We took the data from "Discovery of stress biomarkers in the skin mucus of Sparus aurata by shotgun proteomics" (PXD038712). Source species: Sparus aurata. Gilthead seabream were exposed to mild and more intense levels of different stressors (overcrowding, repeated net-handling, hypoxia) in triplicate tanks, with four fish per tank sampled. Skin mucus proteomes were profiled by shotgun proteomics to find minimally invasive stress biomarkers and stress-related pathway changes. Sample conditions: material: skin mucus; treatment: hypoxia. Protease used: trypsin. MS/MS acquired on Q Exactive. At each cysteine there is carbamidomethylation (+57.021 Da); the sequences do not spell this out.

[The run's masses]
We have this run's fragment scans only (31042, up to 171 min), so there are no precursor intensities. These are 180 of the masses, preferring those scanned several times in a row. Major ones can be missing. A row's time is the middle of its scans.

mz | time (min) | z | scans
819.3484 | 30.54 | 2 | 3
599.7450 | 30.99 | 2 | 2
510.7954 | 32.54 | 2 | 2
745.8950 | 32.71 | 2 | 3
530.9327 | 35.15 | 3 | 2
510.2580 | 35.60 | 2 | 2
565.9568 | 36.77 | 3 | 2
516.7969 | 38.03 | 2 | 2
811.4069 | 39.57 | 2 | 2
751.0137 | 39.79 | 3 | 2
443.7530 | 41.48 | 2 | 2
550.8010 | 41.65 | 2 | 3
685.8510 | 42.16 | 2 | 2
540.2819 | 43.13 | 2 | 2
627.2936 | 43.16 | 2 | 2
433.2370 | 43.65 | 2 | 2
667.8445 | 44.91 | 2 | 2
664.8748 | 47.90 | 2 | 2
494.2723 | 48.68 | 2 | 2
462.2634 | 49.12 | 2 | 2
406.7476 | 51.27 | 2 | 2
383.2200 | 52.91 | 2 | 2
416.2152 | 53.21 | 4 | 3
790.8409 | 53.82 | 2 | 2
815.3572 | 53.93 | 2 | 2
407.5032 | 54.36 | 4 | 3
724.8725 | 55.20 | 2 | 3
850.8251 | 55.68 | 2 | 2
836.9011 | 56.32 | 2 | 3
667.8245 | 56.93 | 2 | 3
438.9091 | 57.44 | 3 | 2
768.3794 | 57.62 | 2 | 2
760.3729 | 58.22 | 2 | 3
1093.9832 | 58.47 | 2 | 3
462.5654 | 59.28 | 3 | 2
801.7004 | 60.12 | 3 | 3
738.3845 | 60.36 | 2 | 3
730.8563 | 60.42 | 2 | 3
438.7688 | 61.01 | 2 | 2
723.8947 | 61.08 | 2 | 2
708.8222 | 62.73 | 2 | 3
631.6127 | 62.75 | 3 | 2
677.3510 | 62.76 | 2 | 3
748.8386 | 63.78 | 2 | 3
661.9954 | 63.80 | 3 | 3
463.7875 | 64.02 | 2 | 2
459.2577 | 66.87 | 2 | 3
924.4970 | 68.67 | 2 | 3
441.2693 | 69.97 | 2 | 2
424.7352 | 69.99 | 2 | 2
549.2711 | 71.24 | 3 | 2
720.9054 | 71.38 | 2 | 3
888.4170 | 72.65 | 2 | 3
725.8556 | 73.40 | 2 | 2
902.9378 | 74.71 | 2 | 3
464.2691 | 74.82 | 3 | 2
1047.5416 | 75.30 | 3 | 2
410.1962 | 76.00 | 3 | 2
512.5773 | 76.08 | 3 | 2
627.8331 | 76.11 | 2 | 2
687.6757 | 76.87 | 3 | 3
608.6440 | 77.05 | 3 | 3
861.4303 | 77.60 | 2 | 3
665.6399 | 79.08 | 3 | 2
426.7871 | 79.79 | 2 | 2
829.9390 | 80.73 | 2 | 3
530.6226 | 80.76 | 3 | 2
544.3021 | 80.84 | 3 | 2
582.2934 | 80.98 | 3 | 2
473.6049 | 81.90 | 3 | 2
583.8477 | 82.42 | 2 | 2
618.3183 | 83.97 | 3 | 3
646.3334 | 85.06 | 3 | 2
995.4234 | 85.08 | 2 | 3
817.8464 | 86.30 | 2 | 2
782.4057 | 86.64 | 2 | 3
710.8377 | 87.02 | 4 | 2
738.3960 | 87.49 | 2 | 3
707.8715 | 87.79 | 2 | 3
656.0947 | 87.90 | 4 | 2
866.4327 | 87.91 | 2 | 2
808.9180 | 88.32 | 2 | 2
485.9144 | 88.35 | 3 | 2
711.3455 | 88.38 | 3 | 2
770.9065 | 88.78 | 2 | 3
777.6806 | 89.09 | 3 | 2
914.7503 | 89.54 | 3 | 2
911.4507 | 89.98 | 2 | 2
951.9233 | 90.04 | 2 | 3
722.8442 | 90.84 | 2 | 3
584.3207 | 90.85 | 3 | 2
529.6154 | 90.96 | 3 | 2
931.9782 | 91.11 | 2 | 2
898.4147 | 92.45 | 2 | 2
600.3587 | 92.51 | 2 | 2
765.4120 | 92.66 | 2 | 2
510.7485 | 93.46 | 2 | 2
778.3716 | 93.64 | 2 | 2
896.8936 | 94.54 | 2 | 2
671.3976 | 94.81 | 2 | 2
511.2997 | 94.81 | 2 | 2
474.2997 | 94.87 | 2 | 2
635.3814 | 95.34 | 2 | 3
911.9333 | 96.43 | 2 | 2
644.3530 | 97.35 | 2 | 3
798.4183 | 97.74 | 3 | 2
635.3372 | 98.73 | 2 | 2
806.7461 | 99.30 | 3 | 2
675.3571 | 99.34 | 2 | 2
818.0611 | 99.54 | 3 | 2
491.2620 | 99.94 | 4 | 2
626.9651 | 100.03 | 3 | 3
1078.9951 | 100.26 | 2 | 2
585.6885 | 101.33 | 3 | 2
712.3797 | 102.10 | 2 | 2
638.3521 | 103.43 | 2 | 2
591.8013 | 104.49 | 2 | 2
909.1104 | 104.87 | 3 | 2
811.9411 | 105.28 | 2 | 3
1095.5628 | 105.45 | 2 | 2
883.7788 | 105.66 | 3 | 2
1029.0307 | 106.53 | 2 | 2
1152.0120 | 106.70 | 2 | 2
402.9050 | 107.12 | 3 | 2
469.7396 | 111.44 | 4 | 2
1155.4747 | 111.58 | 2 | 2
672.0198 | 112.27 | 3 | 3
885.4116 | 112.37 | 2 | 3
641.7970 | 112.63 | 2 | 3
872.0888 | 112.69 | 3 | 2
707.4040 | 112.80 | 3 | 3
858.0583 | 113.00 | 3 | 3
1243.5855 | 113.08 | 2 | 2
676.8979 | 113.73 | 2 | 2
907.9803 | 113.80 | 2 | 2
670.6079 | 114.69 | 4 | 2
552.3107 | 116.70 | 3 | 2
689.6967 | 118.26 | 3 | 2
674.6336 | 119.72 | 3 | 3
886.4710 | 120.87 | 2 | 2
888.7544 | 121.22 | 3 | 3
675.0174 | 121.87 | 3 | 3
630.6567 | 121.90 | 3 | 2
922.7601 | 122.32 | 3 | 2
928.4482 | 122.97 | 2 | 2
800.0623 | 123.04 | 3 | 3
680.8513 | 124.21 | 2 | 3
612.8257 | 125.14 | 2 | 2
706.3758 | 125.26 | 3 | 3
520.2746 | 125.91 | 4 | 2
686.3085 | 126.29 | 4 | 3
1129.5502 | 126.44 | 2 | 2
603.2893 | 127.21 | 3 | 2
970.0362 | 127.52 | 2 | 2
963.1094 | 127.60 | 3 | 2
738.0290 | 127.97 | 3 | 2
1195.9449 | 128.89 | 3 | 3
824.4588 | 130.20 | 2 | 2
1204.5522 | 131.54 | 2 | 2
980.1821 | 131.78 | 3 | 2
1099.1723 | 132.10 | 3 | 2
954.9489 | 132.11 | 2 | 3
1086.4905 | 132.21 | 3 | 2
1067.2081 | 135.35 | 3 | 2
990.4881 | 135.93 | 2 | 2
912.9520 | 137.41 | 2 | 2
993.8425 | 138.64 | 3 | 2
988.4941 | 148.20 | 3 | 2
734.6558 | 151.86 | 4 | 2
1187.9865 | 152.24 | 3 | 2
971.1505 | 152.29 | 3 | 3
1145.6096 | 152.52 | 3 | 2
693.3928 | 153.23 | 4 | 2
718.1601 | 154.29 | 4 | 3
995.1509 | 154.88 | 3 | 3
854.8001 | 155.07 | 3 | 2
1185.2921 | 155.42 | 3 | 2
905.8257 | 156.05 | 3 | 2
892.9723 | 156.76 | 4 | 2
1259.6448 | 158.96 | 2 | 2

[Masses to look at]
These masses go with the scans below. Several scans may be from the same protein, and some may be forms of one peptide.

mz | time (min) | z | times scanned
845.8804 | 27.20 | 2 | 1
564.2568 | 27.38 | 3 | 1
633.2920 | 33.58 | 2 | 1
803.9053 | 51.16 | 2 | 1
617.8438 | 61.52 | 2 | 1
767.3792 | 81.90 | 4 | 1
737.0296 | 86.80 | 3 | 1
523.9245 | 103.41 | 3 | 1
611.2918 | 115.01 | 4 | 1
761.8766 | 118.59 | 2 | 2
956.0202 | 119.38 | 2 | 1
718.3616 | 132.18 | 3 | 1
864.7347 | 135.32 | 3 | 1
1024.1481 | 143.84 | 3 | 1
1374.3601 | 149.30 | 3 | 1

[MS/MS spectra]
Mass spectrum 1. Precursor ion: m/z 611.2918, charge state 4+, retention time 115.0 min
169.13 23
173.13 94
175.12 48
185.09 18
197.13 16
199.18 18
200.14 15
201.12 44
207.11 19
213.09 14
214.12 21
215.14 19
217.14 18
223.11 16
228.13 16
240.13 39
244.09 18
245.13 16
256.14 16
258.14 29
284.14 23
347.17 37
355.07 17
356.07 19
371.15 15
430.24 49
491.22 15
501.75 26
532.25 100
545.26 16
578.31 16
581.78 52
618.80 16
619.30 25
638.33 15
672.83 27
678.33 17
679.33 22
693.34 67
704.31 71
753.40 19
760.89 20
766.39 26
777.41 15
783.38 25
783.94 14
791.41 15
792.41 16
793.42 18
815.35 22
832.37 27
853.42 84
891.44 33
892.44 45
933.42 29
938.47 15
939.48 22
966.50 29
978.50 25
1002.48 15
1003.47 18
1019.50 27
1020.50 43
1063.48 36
Leading candidate: GRHQVDPSGEVLSFTQGGCPWK (0.90)
Protein: Myg1 exonuclease (MYG1, A0A671Y9K1)
Matched peaks: 207.11 -> y3-NH3(2+) | 347.17 -> b6(2+) | 371.15 -> internal PSGE | 430.24 -> y3 | 532.25 -> b10(2+) | 578.31 -> b5 | 581.78 -> b11(2+) | 638.33 -> b12(2+) | 672.83 -> b13-H2O(2+) | 693.34 -> b6 | 704.31 -> y6 | 815.35 -> y7-NH3 | 832.37 -> y7 | 933.42 -> y8 | 1063.48 -> b10

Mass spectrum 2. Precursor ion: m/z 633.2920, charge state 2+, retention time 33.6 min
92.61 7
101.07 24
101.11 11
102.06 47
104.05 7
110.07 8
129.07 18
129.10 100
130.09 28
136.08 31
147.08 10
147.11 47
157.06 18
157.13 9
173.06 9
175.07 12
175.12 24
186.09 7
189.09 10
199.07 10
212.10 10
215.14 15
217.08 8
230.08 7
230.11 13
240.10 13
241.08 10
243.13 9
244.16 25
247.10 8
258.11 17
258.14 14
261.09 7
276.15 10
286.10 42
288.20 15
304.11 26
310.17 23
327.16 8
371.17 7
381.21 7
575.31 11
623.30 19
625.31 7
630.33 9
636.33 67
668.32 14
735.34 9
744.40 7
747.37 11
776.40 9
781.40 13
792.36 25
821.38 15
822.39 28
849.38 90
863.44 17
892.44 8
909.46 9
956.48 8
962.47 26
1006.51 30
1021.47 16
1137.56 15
Leading candidate: SSELGGCSAEIR (0.99)
Protein: Lectin, mannose-binding 2 (LMAN2, A0A671UNW7)
Matched peaks: 102.06 -> imm. E | 147.08 -> a2 | 157.06 -> b2-H2O | 175.07 -> b2 | 175.12 -> y1 | 286.10 -> b3-H2O | 288.20 -> y2 | 304.11 -> b3 | 575.31 -> y5 | 735.34 -> y6 | 792.36 -> y7 | 849.38 -> y8 | 962.47 -> y9
Likely also present: DGGQQLTQEYK, charge 2, m/z 633.80; its peaks: 147.11 -> y1 | 173.06 -> b2 | 230.08 -> b3 | 310.17 -> y2 | 668.32 -> y5 | 781.40 -> y6 | 909.46 -> y7

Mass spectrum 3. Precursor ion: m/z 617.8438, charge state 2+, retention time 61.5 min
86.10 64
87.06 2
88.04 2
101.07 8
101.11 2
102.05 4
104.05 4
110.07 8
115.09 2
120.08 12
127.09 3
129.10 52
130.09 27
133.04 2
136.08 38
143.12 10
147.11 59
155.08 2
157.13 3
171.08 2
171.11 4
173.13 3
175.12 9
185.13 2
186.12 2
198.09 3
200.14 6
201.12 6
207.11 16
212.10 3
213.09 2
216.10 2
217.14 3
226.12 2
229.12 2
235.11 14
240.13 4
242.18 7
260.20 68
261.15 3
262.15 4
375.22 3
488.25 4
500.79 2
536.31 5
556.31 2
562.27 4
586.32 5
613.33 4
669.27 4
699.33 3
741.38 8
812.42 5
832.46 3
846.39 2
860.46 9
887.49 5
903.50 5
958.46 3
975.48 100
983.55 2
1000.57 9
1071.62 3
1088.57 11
Leading candidate: YALNRIEDIK (0.99)
Protein: Alpha-2-HS-glycoprotein 2 (LOC115571884, A0A671UQD9)
Matched peaks: 86.10 -> imm. L/I | 87.06 -> imm. N | 88.04 -> imm. D | 101.11 -> imm. K | 102.05 -> imm. E | 129.10 -> y1-H2O | 130.09 -> y1-NH3 | 136.08 -> imm. Y | 147.11 -> y1 | 157.13 -> internal AL-CO | 185.13 -> internal AL | 201.12 -> internal DI-CO | 207.11 -> a2 | 229.12 -> internal DI | 235.11 -> b2 | 242.18 -> y2-H2O | 260.20 -> y2 | 375.22 -> y3 | 488.25 -> b8(2+) | 500.79 -> y8(2+) | 536.31 -> y9(2+) | 832.46 -> a7 | 860.46 -> b7 | 887.49 -> y7 | 958.46 -> b8-NH3 | 975.48 -> b8 | 983.55 -> y8-NH3 | 1000.57 -> y8 | 1071.62 -> y9 | 1088.57 -> b9

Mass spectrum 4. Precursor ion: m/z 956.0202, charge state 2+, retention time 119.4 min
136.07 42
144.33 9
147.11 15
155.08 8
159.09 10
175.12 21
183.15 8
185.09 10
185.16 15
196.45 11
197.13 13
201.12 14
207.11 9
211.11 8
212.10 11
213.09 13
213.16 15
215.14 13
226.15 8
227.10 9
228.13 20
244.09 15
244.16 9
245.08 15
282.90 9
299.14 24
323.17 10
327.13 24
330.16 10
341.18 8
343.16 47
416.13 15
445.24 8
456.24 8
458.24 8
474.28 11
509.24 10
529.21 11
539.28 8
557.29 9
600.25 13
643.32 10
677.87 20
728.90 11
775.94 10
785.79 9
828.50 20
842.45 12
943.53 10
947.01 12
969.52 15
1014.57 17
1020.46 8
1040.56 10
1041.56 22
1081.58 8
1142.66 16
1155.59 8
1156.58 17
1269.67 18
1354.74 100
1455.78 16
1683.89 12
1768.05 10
Leading candidate: VQDLTPDKADQLIWLR (0.99)
Protein: Aspartate--tRNA ligase, cytoplasmic (DARS1, A0A671XKG4)
Matched peaks: 159.09 -> imm. W | 175.12 -> y1 | 185.09 -> internal PD-CO | 197.13 -> internal LT-H2O | 211.11 -> b2-NH3 | 213.09 -> internal PD | 215.14 -> internal LT | 228.13 -> b2 | 244.09 -> internal QD | 330.16 -> internal DLT | 341.18 -> internal PDK | 343.16 -> b3 | 456.24 -> b4 | 474.28 -> y3 | 539.28 -> b5-H2O | 557.29 -> b5 | 677.87 -> y11(2+) | 775.94 -> y13-H2O(2+) | 828.50 -> y6 | 842.45 -> y14(2+) | 943.53 -> y7 | 947.01 -> parent-H2O(2+) | 1014.57 -> y8 | 1142.66 -> y9 | 1354.74 -> y11 | 1455.78 -> y12 | 1683.89 -> y14

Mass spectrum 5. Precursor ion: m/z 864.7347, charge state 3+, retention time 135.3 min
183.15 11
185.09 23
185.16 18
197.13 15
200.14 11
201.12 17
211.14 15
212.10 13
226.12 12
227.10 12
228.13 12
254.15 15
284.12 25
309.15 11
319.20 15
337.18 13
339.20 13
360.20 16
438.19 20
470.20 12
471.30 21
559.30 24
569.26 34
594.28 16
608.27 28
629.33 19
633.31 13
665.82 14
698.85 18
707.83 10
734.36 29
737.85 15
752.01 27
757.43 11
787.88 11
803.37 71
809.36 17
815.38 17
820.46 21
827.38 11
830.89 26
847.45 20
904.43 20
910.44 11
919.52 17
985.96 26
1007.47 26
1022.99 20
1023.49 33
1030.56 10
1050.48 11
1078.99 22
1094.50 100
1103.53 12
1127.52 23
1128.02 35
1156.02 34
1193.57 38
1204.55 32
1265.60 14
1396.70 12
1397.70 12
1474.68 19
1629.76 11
Leading candidate: (+42.01)-AAPGPGEYFSVGSHVSCLTCLGQR (0.99)
Protein: LSM12 homolog b (LSM12, A0A671YF40)
Matched peaks: 185.09 -> b2 | 212.10 -> internal GPG | 226.12 -> internal APG | 254.15 -> a3 | 284.12 -> internal PGE | 309.15 -> internal PGPG | 360.20 -> y3 | 438.19 -> internal PGPGE | 633.31 -> y5 | 665.82 -> y11(2+) | 734.36 -> y6 | 737.85 -> y13(2+) | 803.37 -> y22(3+) | 830.89 -> y15(2+) | 847.45 -> y7 | 904.43 -> y16(2+) | 985.96 -> y17(2+) | 1007.47 -> y8 | 1050.48 -> y18(2+) | 1078.99 -> y19(2+) | 1094.50 -> y9 | 1127.52 -> y20(2+) | 1128.02 -> y20(2+) M+1 | 1156.02 -> y21(2+) | 1193.57 -> y10 | 1204.55 -> y22(2+) | 1474.68 -> y13

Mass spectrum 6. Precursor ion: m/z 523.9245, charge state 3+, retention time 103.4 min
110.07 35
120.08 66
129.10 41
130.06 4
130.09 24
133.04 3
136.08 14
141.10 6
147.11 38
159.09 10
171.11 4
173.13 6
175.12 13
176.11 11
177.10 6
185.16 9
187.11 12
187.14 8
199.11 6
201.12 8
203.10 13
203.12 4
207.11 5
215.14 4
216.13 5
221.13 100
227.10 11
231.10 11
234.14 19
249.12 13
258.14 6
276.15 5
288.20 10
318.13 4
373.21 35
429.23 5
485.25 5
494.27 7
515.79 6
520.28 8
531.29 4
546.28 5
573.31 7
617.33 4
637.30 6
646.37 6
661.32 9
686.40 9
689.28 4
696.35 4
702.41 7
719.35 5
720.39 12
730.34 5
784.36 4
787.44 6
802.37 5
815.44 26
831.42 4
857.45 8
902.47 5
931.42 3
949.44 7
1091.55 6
Leading candidate: TFTESFHSLFPEK (0.99)
Protein: Myg1 exonuclease (MYG1, A0A671Y9K1)
Matched peaks: 110.07 -> imm. H | 120.08 -> imm. F | 129.10 -> y1-H2O | 130.09 -> y1-NH3 | 147.11 -> y1 | 173.13 -> internal SL-CO | 187.11 -> y3(2+) | 199.11 -> internal PE-CO | 201.12 -> internal SL | 203.10 -> internal TE-CO | 221.13 -> a2 | 227.10 -> internal PE | 231.10 -> internal TE | 249.12 -> b2 | 258.14 -> y2-H2O | 276.15 -> y2 | 318.13 -> internal TES | 373.21 -> y3 | 429.23 -> y7(2+) | 485.25 -> internal FHSL | 520.28 -> y4 | 546.28 -> y9(2+) | 661.32 -> y11(2+) | 720.39 -> y6 | 857.45 -> y7 | 1091.55 -> y9

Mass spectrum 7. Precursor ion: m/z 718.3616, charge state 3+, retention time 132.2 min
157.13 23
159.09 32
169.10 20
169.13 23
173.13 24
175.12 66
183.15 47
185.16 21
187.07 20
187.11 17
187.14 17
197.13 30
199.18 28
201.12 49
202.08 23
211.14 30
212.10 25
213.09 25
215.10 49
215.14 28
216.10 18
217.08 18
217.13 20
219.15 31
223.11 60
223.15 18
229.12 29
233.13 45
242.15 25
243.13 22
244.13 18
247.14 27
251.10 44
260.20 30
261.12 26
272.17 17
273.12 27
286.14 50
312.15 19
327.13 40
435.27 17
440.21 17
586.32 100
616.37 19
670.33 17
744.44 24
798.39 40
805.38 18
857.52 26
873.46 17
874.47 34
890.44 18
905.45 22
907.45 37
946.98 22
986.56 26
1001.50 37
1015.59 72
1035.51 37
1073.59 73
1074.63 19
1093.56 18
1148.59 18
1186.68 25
Leading candidate: YPLAVRPFYTM(+15.99)PDPNDLK (0.90)
Protein: Aspartate--tRNA ligase, cytoplasmic (DARS1, A0A671XKG4)
Matched peaks: 233.13 -> a2 | 260.20 -> y2 | 261.12 -> b2 | 586.32 -> y5 | 798.39 -> y7 | 805.38 -> y13(2+) | 890.44 -> y15(2+) | 946.98 -> y16(2+)

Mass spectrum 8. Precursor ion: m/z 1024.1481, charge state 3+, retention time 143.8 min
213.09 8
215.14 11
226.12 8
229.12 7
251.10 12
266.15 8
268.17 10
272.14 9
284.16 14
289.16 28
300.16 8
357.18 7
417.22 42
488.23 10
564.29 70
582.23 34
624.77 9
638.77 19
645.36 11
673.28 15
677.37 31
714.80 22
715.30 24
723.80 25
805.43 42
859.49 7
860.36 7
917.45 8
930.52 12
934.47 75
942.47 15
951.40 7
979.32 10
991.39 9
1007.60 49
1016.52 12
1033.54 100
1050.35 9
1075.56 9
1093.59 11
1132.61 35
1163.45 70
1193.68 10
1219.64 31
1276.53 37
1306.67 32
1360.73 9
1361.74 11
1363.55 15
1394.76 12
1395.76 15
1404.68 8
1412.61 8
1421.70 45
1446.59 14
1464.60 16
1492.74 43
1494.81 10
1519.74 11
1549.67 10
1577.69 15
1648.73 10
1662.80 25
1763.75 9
Leading candidate: IACDERDMGDISTLADSSVVEELFQNR (0.90)
Protein: Propionate--CoA ligase (ACSS2, A0A671Z0X7)
Matched peaks: 272.14 -> y2-NH3 | 289.16 -> y2 | 300.16 -> internal LAD | 417.22 -> y3 | 564.29 -> y4 | 582.23 -> b10(2+) | 638.77 -> b11(2+) | 673.28 -> b12-H2O(2+) | 677.37 -> y5 | 723.80 -> b13-H2O(2+) | 860.36 -> b7 | 917.45 -> y7-H2O | 991.39 -> b8 | 1016.52 -> y8-H2O | 1163.45 -> b10 | 1276.53 -> b11 | 1363.55 -> b12 | 1404.68 -> y12-H2O | 1446.59 -> b13-H2O | 1464.60 -> b13 | 1577.69 -> b14 | 1648.73 -> b15 | 1763.75 -> b16

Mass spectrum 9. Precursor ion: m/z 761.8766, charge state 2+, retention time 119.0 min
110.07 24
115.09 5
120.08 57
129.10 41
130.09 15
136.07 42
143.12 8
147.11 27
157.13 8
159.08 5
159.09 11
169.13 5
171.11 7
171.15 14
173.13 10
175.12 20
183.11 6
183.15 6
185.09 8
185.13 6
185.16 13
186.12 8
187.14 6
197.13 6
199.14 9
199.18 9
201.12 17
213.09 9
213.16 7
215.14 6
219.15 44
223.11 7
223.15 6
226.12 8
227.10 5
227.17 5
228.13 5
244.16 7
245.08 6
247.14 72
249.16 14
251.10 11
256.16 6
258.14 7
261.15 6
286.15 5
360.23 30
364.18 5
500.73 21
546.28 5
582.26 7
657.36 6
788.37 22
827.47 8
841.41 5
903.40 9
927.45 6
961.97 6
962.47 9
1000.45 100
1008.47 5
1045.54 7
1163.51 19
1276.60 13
Leading candidate: FVLYPDQNGQWR (0.99)
Protein: Myg1 exonuclease (MYG1, A0A671Y9K1)
Matched peaks: 120.08 -> imm. F | 136.07 -> imm. Y | 159.09 -> imm. W | 175.12 -> y1 | 185.09 -> internal PD-CO | 185.16 -> internal VL-CO | 213.09 -> internal PD | 213.16 -> internal VL | 219.15 -> a2 | 247.14 -> b2 | 360.23 -> b3 | 500.73 -> y8(2+) | 546.28 -> y4 | 582.26 -> y9(2+) | 788.37 -> y6 | 903.40 -> y7 | 1000.45 -> y8 | 1163.51 -> y9 | 1276.60 -> y10
Likely also present: SYLLSMGIANPVTR, charge 2, m/z 761.41; its peaks: 251.10 -> b2 | 364.18 -> b3 | 657.36 -> y6 | 827.47 -> y8 | 1045.54 -> y10

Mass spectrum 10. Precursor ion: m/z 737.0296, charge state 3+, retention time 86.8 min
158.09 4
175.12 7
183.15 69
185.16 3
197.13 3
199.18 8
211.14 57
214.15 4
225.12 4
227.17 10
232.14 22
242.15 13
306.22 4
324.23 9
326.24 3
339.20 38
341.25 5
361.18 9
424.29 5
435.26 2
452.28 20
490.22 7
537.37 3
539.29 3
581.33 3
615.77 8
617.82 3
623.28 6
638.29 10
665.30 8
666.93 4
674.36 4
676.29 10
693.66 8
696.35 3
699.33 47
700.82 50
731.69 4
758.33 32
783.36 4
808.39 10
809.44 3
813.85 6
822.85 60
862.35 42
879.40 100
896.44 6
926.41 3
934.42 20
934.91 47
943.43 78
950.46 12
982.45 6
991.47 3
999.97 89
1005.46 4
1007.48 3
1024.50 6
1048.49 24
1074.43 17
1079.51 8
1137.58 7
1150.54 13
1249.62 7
Leading candidate: LPLQLEDAVRPDGEGEEEGR (0.99)
Protein: Aspartate--tRNA ligase, cytoplasmic (DARS1, A0A671XKG4)
Matched peaks: 158.09 -> y1-NH3 | 175.12 -> y1 | 183.15 -> a2 | 211.14 -> b2 | 214.15 -> internal LQ-CO | 232.14 -> y2 | 242.15 -> internal LQ | 306.22 -> b3-H2O | 324.23 -> b3 | 339.20 -> internal PLQ | 361.18 -> y3 | 424.29 -> a4 | 435.26 -> b4-NH3 | 452.28 -> b4 | 490.22 -> y4 | 581.33 -> internal PLQLE | 615.77 -> y11(2+) | 665.30 -> y12(2+) | 674.36 -> b12(2+) | 676.29 -> y6 | 696.35 -> internal PLQLED | 699.33 -> y19(3+) | 700.82 -> y13(2+) | 758.33 -> y14(2+) | 809.44 -> b7 | 813.85 -> y15-H2O(2+) | 822.85 -> y15(2+) | 862.35 -> y8 | 879.40 -> y16(2+) | 934.42 -> y17-H2O(2+) | 934.91 -> y17-NH3(2+) | 943.43 -> y17(2+) | 999.97 -> y18(2+) | 1048.49 -> y19(2+) | 1074.43 -> y10

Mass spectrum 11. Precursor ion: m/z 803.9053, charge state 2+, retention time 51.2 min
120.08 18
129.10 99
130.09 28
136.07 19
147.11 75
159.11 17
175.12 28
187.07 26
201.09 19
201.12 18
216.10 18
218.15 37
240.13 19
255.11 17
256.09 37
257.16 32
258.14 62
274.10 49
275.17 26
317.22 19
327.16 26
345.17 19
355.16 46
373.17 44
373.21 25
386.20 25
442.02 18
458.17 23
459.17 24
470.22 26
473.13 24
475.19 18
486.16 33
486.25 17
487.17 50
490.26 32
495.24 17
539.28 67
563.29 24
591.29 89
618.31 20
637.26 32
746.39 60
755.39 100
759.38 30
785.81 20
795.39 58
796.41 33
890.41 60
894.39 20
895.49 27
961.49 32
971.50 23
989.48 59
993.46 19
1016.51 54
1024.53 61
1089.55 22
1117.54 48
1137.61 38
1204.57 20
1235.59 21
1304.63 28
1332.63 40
Leading candidate: DRYGVPAMVQSQQK (0.99)
Protein: Aspartate--tRNA ligase, cytoplasmic (DARS1, A0A671XKG4)
Matched peaks: 129.10 -> y1-H2O | 130.09 -> y1-NH3 | 136.07 -> imm. Y | 147.11 -> y1 | 255.11 -> b2-NH3 | 257.16 -> y2-H2O | 258.14 -> y2-NH3 | 275.17 -> y2 | 386.20 -> y3-NH3 | 475.19 -> b4-NH3 | 490.26 -> y4 | 495.24 -> b9(2+) | 563.29 -> a5 | 591.29 -> b5 | 746.39 -> y13(2+) | 759.38 -> b7 | 795.39 -> parent-NH3(2+) | 890.41 -> b8 | 961.49 -> a9 | 989.48 -> b9 | 1016.51 -> y9 | 1089.55 -> a10 | 1117.54 -> b10 | 1204.57 -> b11 | 1304.63 -> a12 | 1332.63 -> b12

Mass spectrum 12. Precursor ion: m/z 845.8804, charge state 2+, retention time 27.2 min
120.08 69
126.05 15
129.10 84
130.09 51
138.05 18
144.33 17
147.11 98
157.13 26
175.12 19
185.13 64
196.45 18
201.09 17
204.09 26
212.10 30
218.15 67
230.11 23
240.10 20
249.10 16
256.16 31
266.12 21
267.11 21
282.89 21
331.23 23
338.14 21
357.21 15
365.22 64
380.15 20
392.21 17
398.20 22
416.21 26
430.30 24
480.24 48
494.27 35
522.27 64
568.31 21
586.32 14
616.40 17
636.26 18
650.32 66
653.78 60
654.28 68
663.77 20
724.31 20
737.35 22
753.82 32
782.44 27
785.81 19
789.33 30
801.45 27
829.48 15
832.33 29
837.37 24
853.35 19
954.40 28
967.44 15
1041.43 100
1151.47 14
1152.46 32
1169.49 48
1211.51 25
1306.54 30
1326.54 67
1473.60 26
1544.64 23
Leading candidate: LAAEHQSTEEDDFAK (0.99)
Protein: Aspartate--tRNA ligase, cytoplasmic (DARS1, A0A671XKG4)
Matched peaks: 120.08 -> imm. F | 129.10 -> y1-H2O | 130.09 -> y1-NH3 | 147.11 -> y1 | 157.13 -> a2 | 185.13 -> b2 | 201.09 -> internal AE | 218.15 -> y2 | 249.10 -> internal EH-H2O | 256.16 -> b3 | 266.12 -> internal HQ | 267.11 -> internal EH | 338.14 -> internal AEH | 365.22 -> y3 | 480.24 -> y4 | 494.27 -> a5 | 522.27 -> b5 | 650.32 -> b6 | 653.78 -> y11(2+) | 654.28 -> y11(2+) M+1 | 663.77 -> b12(2+) | 724.31 -> y6 | 737.35 -> b7 | 753.82 -> y13(2+) | 789.33 -> y14(2+) | 837.37 -> parent-NH3(2+) | 853.35 -> y7 | 954.40 -> y8 | 967.44 -> b9 | 1041.43 -> y9 | 1151.47 -> y10-H2O | 1152.46 -> y10-NH3 | 1169.49 -> y10 | 1211.51 -> b11 | 1306.54 -> y11 | 1326.54 -> b12 | 1473.60 -> b13 | 1544.64 -> b14

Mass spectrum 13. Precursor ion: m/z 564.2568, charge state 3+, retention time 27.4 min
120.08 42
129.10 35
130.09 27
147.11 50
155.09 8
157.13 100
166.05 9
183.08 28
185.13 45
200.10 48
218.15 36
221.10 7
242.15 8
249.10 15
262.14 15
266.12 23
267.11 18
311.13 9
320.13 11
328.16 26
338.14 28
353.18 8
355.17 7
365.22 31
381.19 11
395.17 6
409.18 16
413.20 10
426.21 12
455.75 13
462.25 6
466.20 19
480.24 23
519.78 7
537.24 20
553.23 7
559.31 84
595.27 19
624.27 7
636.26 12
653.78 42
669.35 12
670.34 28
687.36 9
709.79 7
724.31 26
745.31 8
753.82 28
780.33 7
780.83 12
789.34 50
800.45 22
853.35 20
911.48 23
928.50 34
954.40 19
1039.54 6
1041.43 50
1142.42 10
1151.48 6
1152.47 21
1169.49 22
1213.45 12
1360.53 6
Same neutral mass as scan 12, at another charge and at about the same time. Recurring here: that scan's y6, y7, y8, y9, y10, y11(2+), y13(2+) and y14(2+).
Leading candidate: LAAEHQSTEEDDFAK (0.99)
Protein: Aspartate--tRNA ligase, cytoplasmic (DARS1, A0A671XKG4)
Matched peaks: 120.08 -> imm. F | 129.10 -> y1-H2O | 130.09 -> y1-NH3 | 147.11 -> y1 | 157.13 -> a2 | 185.13 -> b2 | 218.15 -> y2 | 249.10 -> internal EH-H2O | 266.12 -> internal HQ | 267.11 -> internal EH | 320.13 -> internal AEH-H2O | 338.14 -> internal AEH | 365.22 -> y3 | 395.17 -> internal EHQ | 409.18 -> internal AAEH | 466.20 -> internal AEHQ | 480.24 -> y4 | 595.27 -> y5 | 653.78 -> y11(2+) | 709.79 -> y12-NH3(2+) | 724.31 -> y6 | 745.31 -> y13-NH3(2+) | 753.82 -> y13(2+) | 780.33 -> y14-H2O(2+) | 780.83 -> y14-NH3(2+) | 789.34 -> y14(2+) | 853.35 -> y7 | 954.40 -> y8 | 1041.43 -> y9 | 1151.48 -> y10-H2O | 1152.47 -> y10-NH3 | 1169.49 -> y10

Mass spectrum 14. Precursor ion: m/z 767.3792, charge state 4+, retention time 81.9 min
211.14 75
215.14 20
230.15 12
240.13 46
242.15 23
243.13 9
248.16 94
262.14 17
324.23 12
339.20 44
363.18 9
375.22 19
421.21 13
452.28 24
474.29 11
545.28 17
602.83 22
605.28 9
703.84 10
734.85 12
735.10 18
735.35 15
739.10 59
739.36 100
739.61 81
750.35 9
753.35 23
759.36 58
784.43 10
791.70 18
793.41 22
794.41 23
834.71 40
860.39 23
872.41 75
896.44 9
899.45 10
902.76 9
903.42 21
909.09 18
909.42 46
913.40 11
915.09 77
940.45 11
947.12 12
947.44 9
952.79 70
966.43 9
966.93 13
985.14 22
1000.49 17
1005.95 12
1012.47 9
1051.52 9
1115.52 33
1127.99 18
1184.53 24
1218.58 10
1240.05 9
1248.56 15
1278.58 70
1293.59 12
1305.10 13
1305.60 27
Relative to scan 10, this peptide measures about 857.42 Da heavier. Recurring here: that scan's b2, b3 and b4. Moved by the same mass, divided by the ion's charge: scan 10's y19(3+) to 985.14 (y27(3+) here).
Leading candidate: LPLQLEDAVRPDGEGEEEGRATVNQDTK (0.90)
Protein: Aspartate--tRNA ligase, cytoplasmic (DARS1, A0A671XKG4)
Matched peaks: 211.14 -> b2 | 230.15 -> y2-H2O | 248.16 -> y2 | 324.23 -> b3 | 339.20 -> internal PLQ | 363.18 -> y3 | 452.28 -> b4 | 545.28 -> y10(2+) | 605.28 -> y5 | 739.10 -> y27(4+) | 739.36 -> y27(4+) M+1 | 739.61 -> y27(4+) M+2 | 753.35 -> y21(3+) | 791.70 -> y22(3+) | 834.71 -> y23(3+) | 860.39 -> y16(2+) | 872.41 -> y24(3+) | 915.09 -> y25(3+) | 940.45 -> b26(3+) | 952.79 -> y26(3+) | 966.43 -> y18(2+) | 966.93 -> y18(2+) M+1 | 985.14 -> y27(3+)
Likely also present: EKYDTDFYVLDK, charge 2, m/z 768.37; its peaks: 262.14 -> y2 | 375.22 -> y3 | 421.21 -> b3 | 474.29 -> y4 | 784.43 -> y6 | 899.45 -> y7 | 1000.49 -> y8 | 1115.52 -> y9 | 1278.58 -> y10

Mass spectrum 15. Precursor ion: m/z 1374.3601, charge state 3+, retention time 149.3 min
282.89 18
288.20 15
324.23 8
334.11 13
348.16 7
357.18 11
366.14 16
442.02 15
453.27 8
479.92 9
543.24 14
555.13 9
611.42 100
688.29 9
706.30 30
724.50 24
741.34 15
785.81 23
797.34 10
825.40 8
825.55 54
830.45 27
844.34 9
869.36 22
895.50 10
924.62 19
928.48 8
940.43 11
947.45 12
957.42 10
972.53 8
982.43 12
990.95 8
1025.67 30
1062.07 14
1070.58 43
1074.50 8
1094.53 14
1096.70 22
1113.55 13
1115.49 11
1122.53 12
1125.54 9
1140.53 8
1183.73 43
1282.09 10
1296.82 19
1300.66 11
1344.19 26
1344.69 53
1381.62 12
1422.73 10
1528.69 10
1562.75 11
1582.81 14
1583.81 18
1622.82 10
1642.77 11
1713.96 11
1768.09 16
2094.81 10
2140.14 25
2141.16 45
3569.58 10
Leading candidate: DVAGEAYYPLLEDEQSSLPQSNSSNELSATVTLPLIIR via the M+1 peak (0.90)
Protein: TBC domain-containing protein kinase-like protein (TBCK, A0A671X5P8)
Matched peaks: 288.20 -> y2 | 324.23 -> internal PLL | 357.18 -> internal NEL | 453.27 -> internal PLLE | 543.24 -> b6 | 611.42 -> y5 | 688.29 -> b7-H2O | 706.30 -> b7 | 724.50 -> y6 | 825.55 -> y7 | 869.36 -> b8 | 924.62 -> y8 | 1025.67 -> y9 | 1062.07 -> y20-NH3(2+) | 1070.58 -> y20(2+) | 1096.70 -> y10 | 1183.73 -> y11 | 1296.82 -> y12 | 1713.96 -> y16 | 2140.14 -> y20

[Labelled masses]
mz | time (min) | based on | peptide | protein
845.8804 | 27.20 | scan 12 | LAAEHQSTEEDDFAK | DARS1
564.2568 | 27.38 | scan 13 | LAAEHQSTEEDDFAK | DARS1
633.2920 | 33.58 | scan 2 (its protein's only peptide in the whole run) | SSELGGCSAEIR | LMAN2 (rests on one peptide)
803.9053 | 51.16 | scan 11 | DRYGVPAMVQSQQK | DARS1
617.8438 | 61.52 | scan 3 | YALNRIEDIK | Alpha-2-HS-glycoprotein 2 (A0A671UQD9)
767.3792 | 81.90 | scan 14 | LPLQLEDAVRPDGEGEEEGRATVNQDTK | DARS1
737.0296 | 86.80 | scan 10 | LPLQLEDAVRPDGEGEEEGR | DARS1
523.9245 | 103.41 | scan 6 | TFTESFHSLFPEK | MYG1
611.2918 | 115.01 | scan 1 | GRHQVDPSGEVLSFTQGGCPWK | MYG1
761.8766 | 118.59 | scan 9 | FVLYPDQNGQWR | MYG1
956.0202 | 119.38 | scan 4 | VQDLTPDKADQLIWLR | DARS1
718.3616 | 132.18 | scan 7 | YPLAVRPFYTM(+15.99)PDPNDLK | DARS1
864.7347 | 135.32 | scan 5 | (+42.01)-AAPGPGEYFSVGSHVSCLTCLGQR | LSM12
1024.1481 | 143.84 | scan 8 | IACDERDMGDISTLADSSVVEELFQNR | ACSS2
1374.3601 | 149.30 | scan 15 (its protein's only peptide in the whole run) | DVAGEAYYPLLEDEQSSLPQSNSSNELSATVTLPLIIR via the M+1 peak | TBCK (rests on one peptide)

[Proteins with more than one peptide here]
- Scans 1, 6 and 9: 3 peptides of Myg1 exonuclease (MYG1, A0A671Y9K1). These scans cover residues 133-145, 273-294 and 312-323 of its 399 residues.
- Scans 4, 7, 10, 11, 12, 13 and 14: 6 peptides of Aspartate--tRNA ligase, cytoplasmic (DARS1, A0A671XKG4). These scans cover residues 42-70, 78-93, 182-209 and 424-441 of its 531 residues.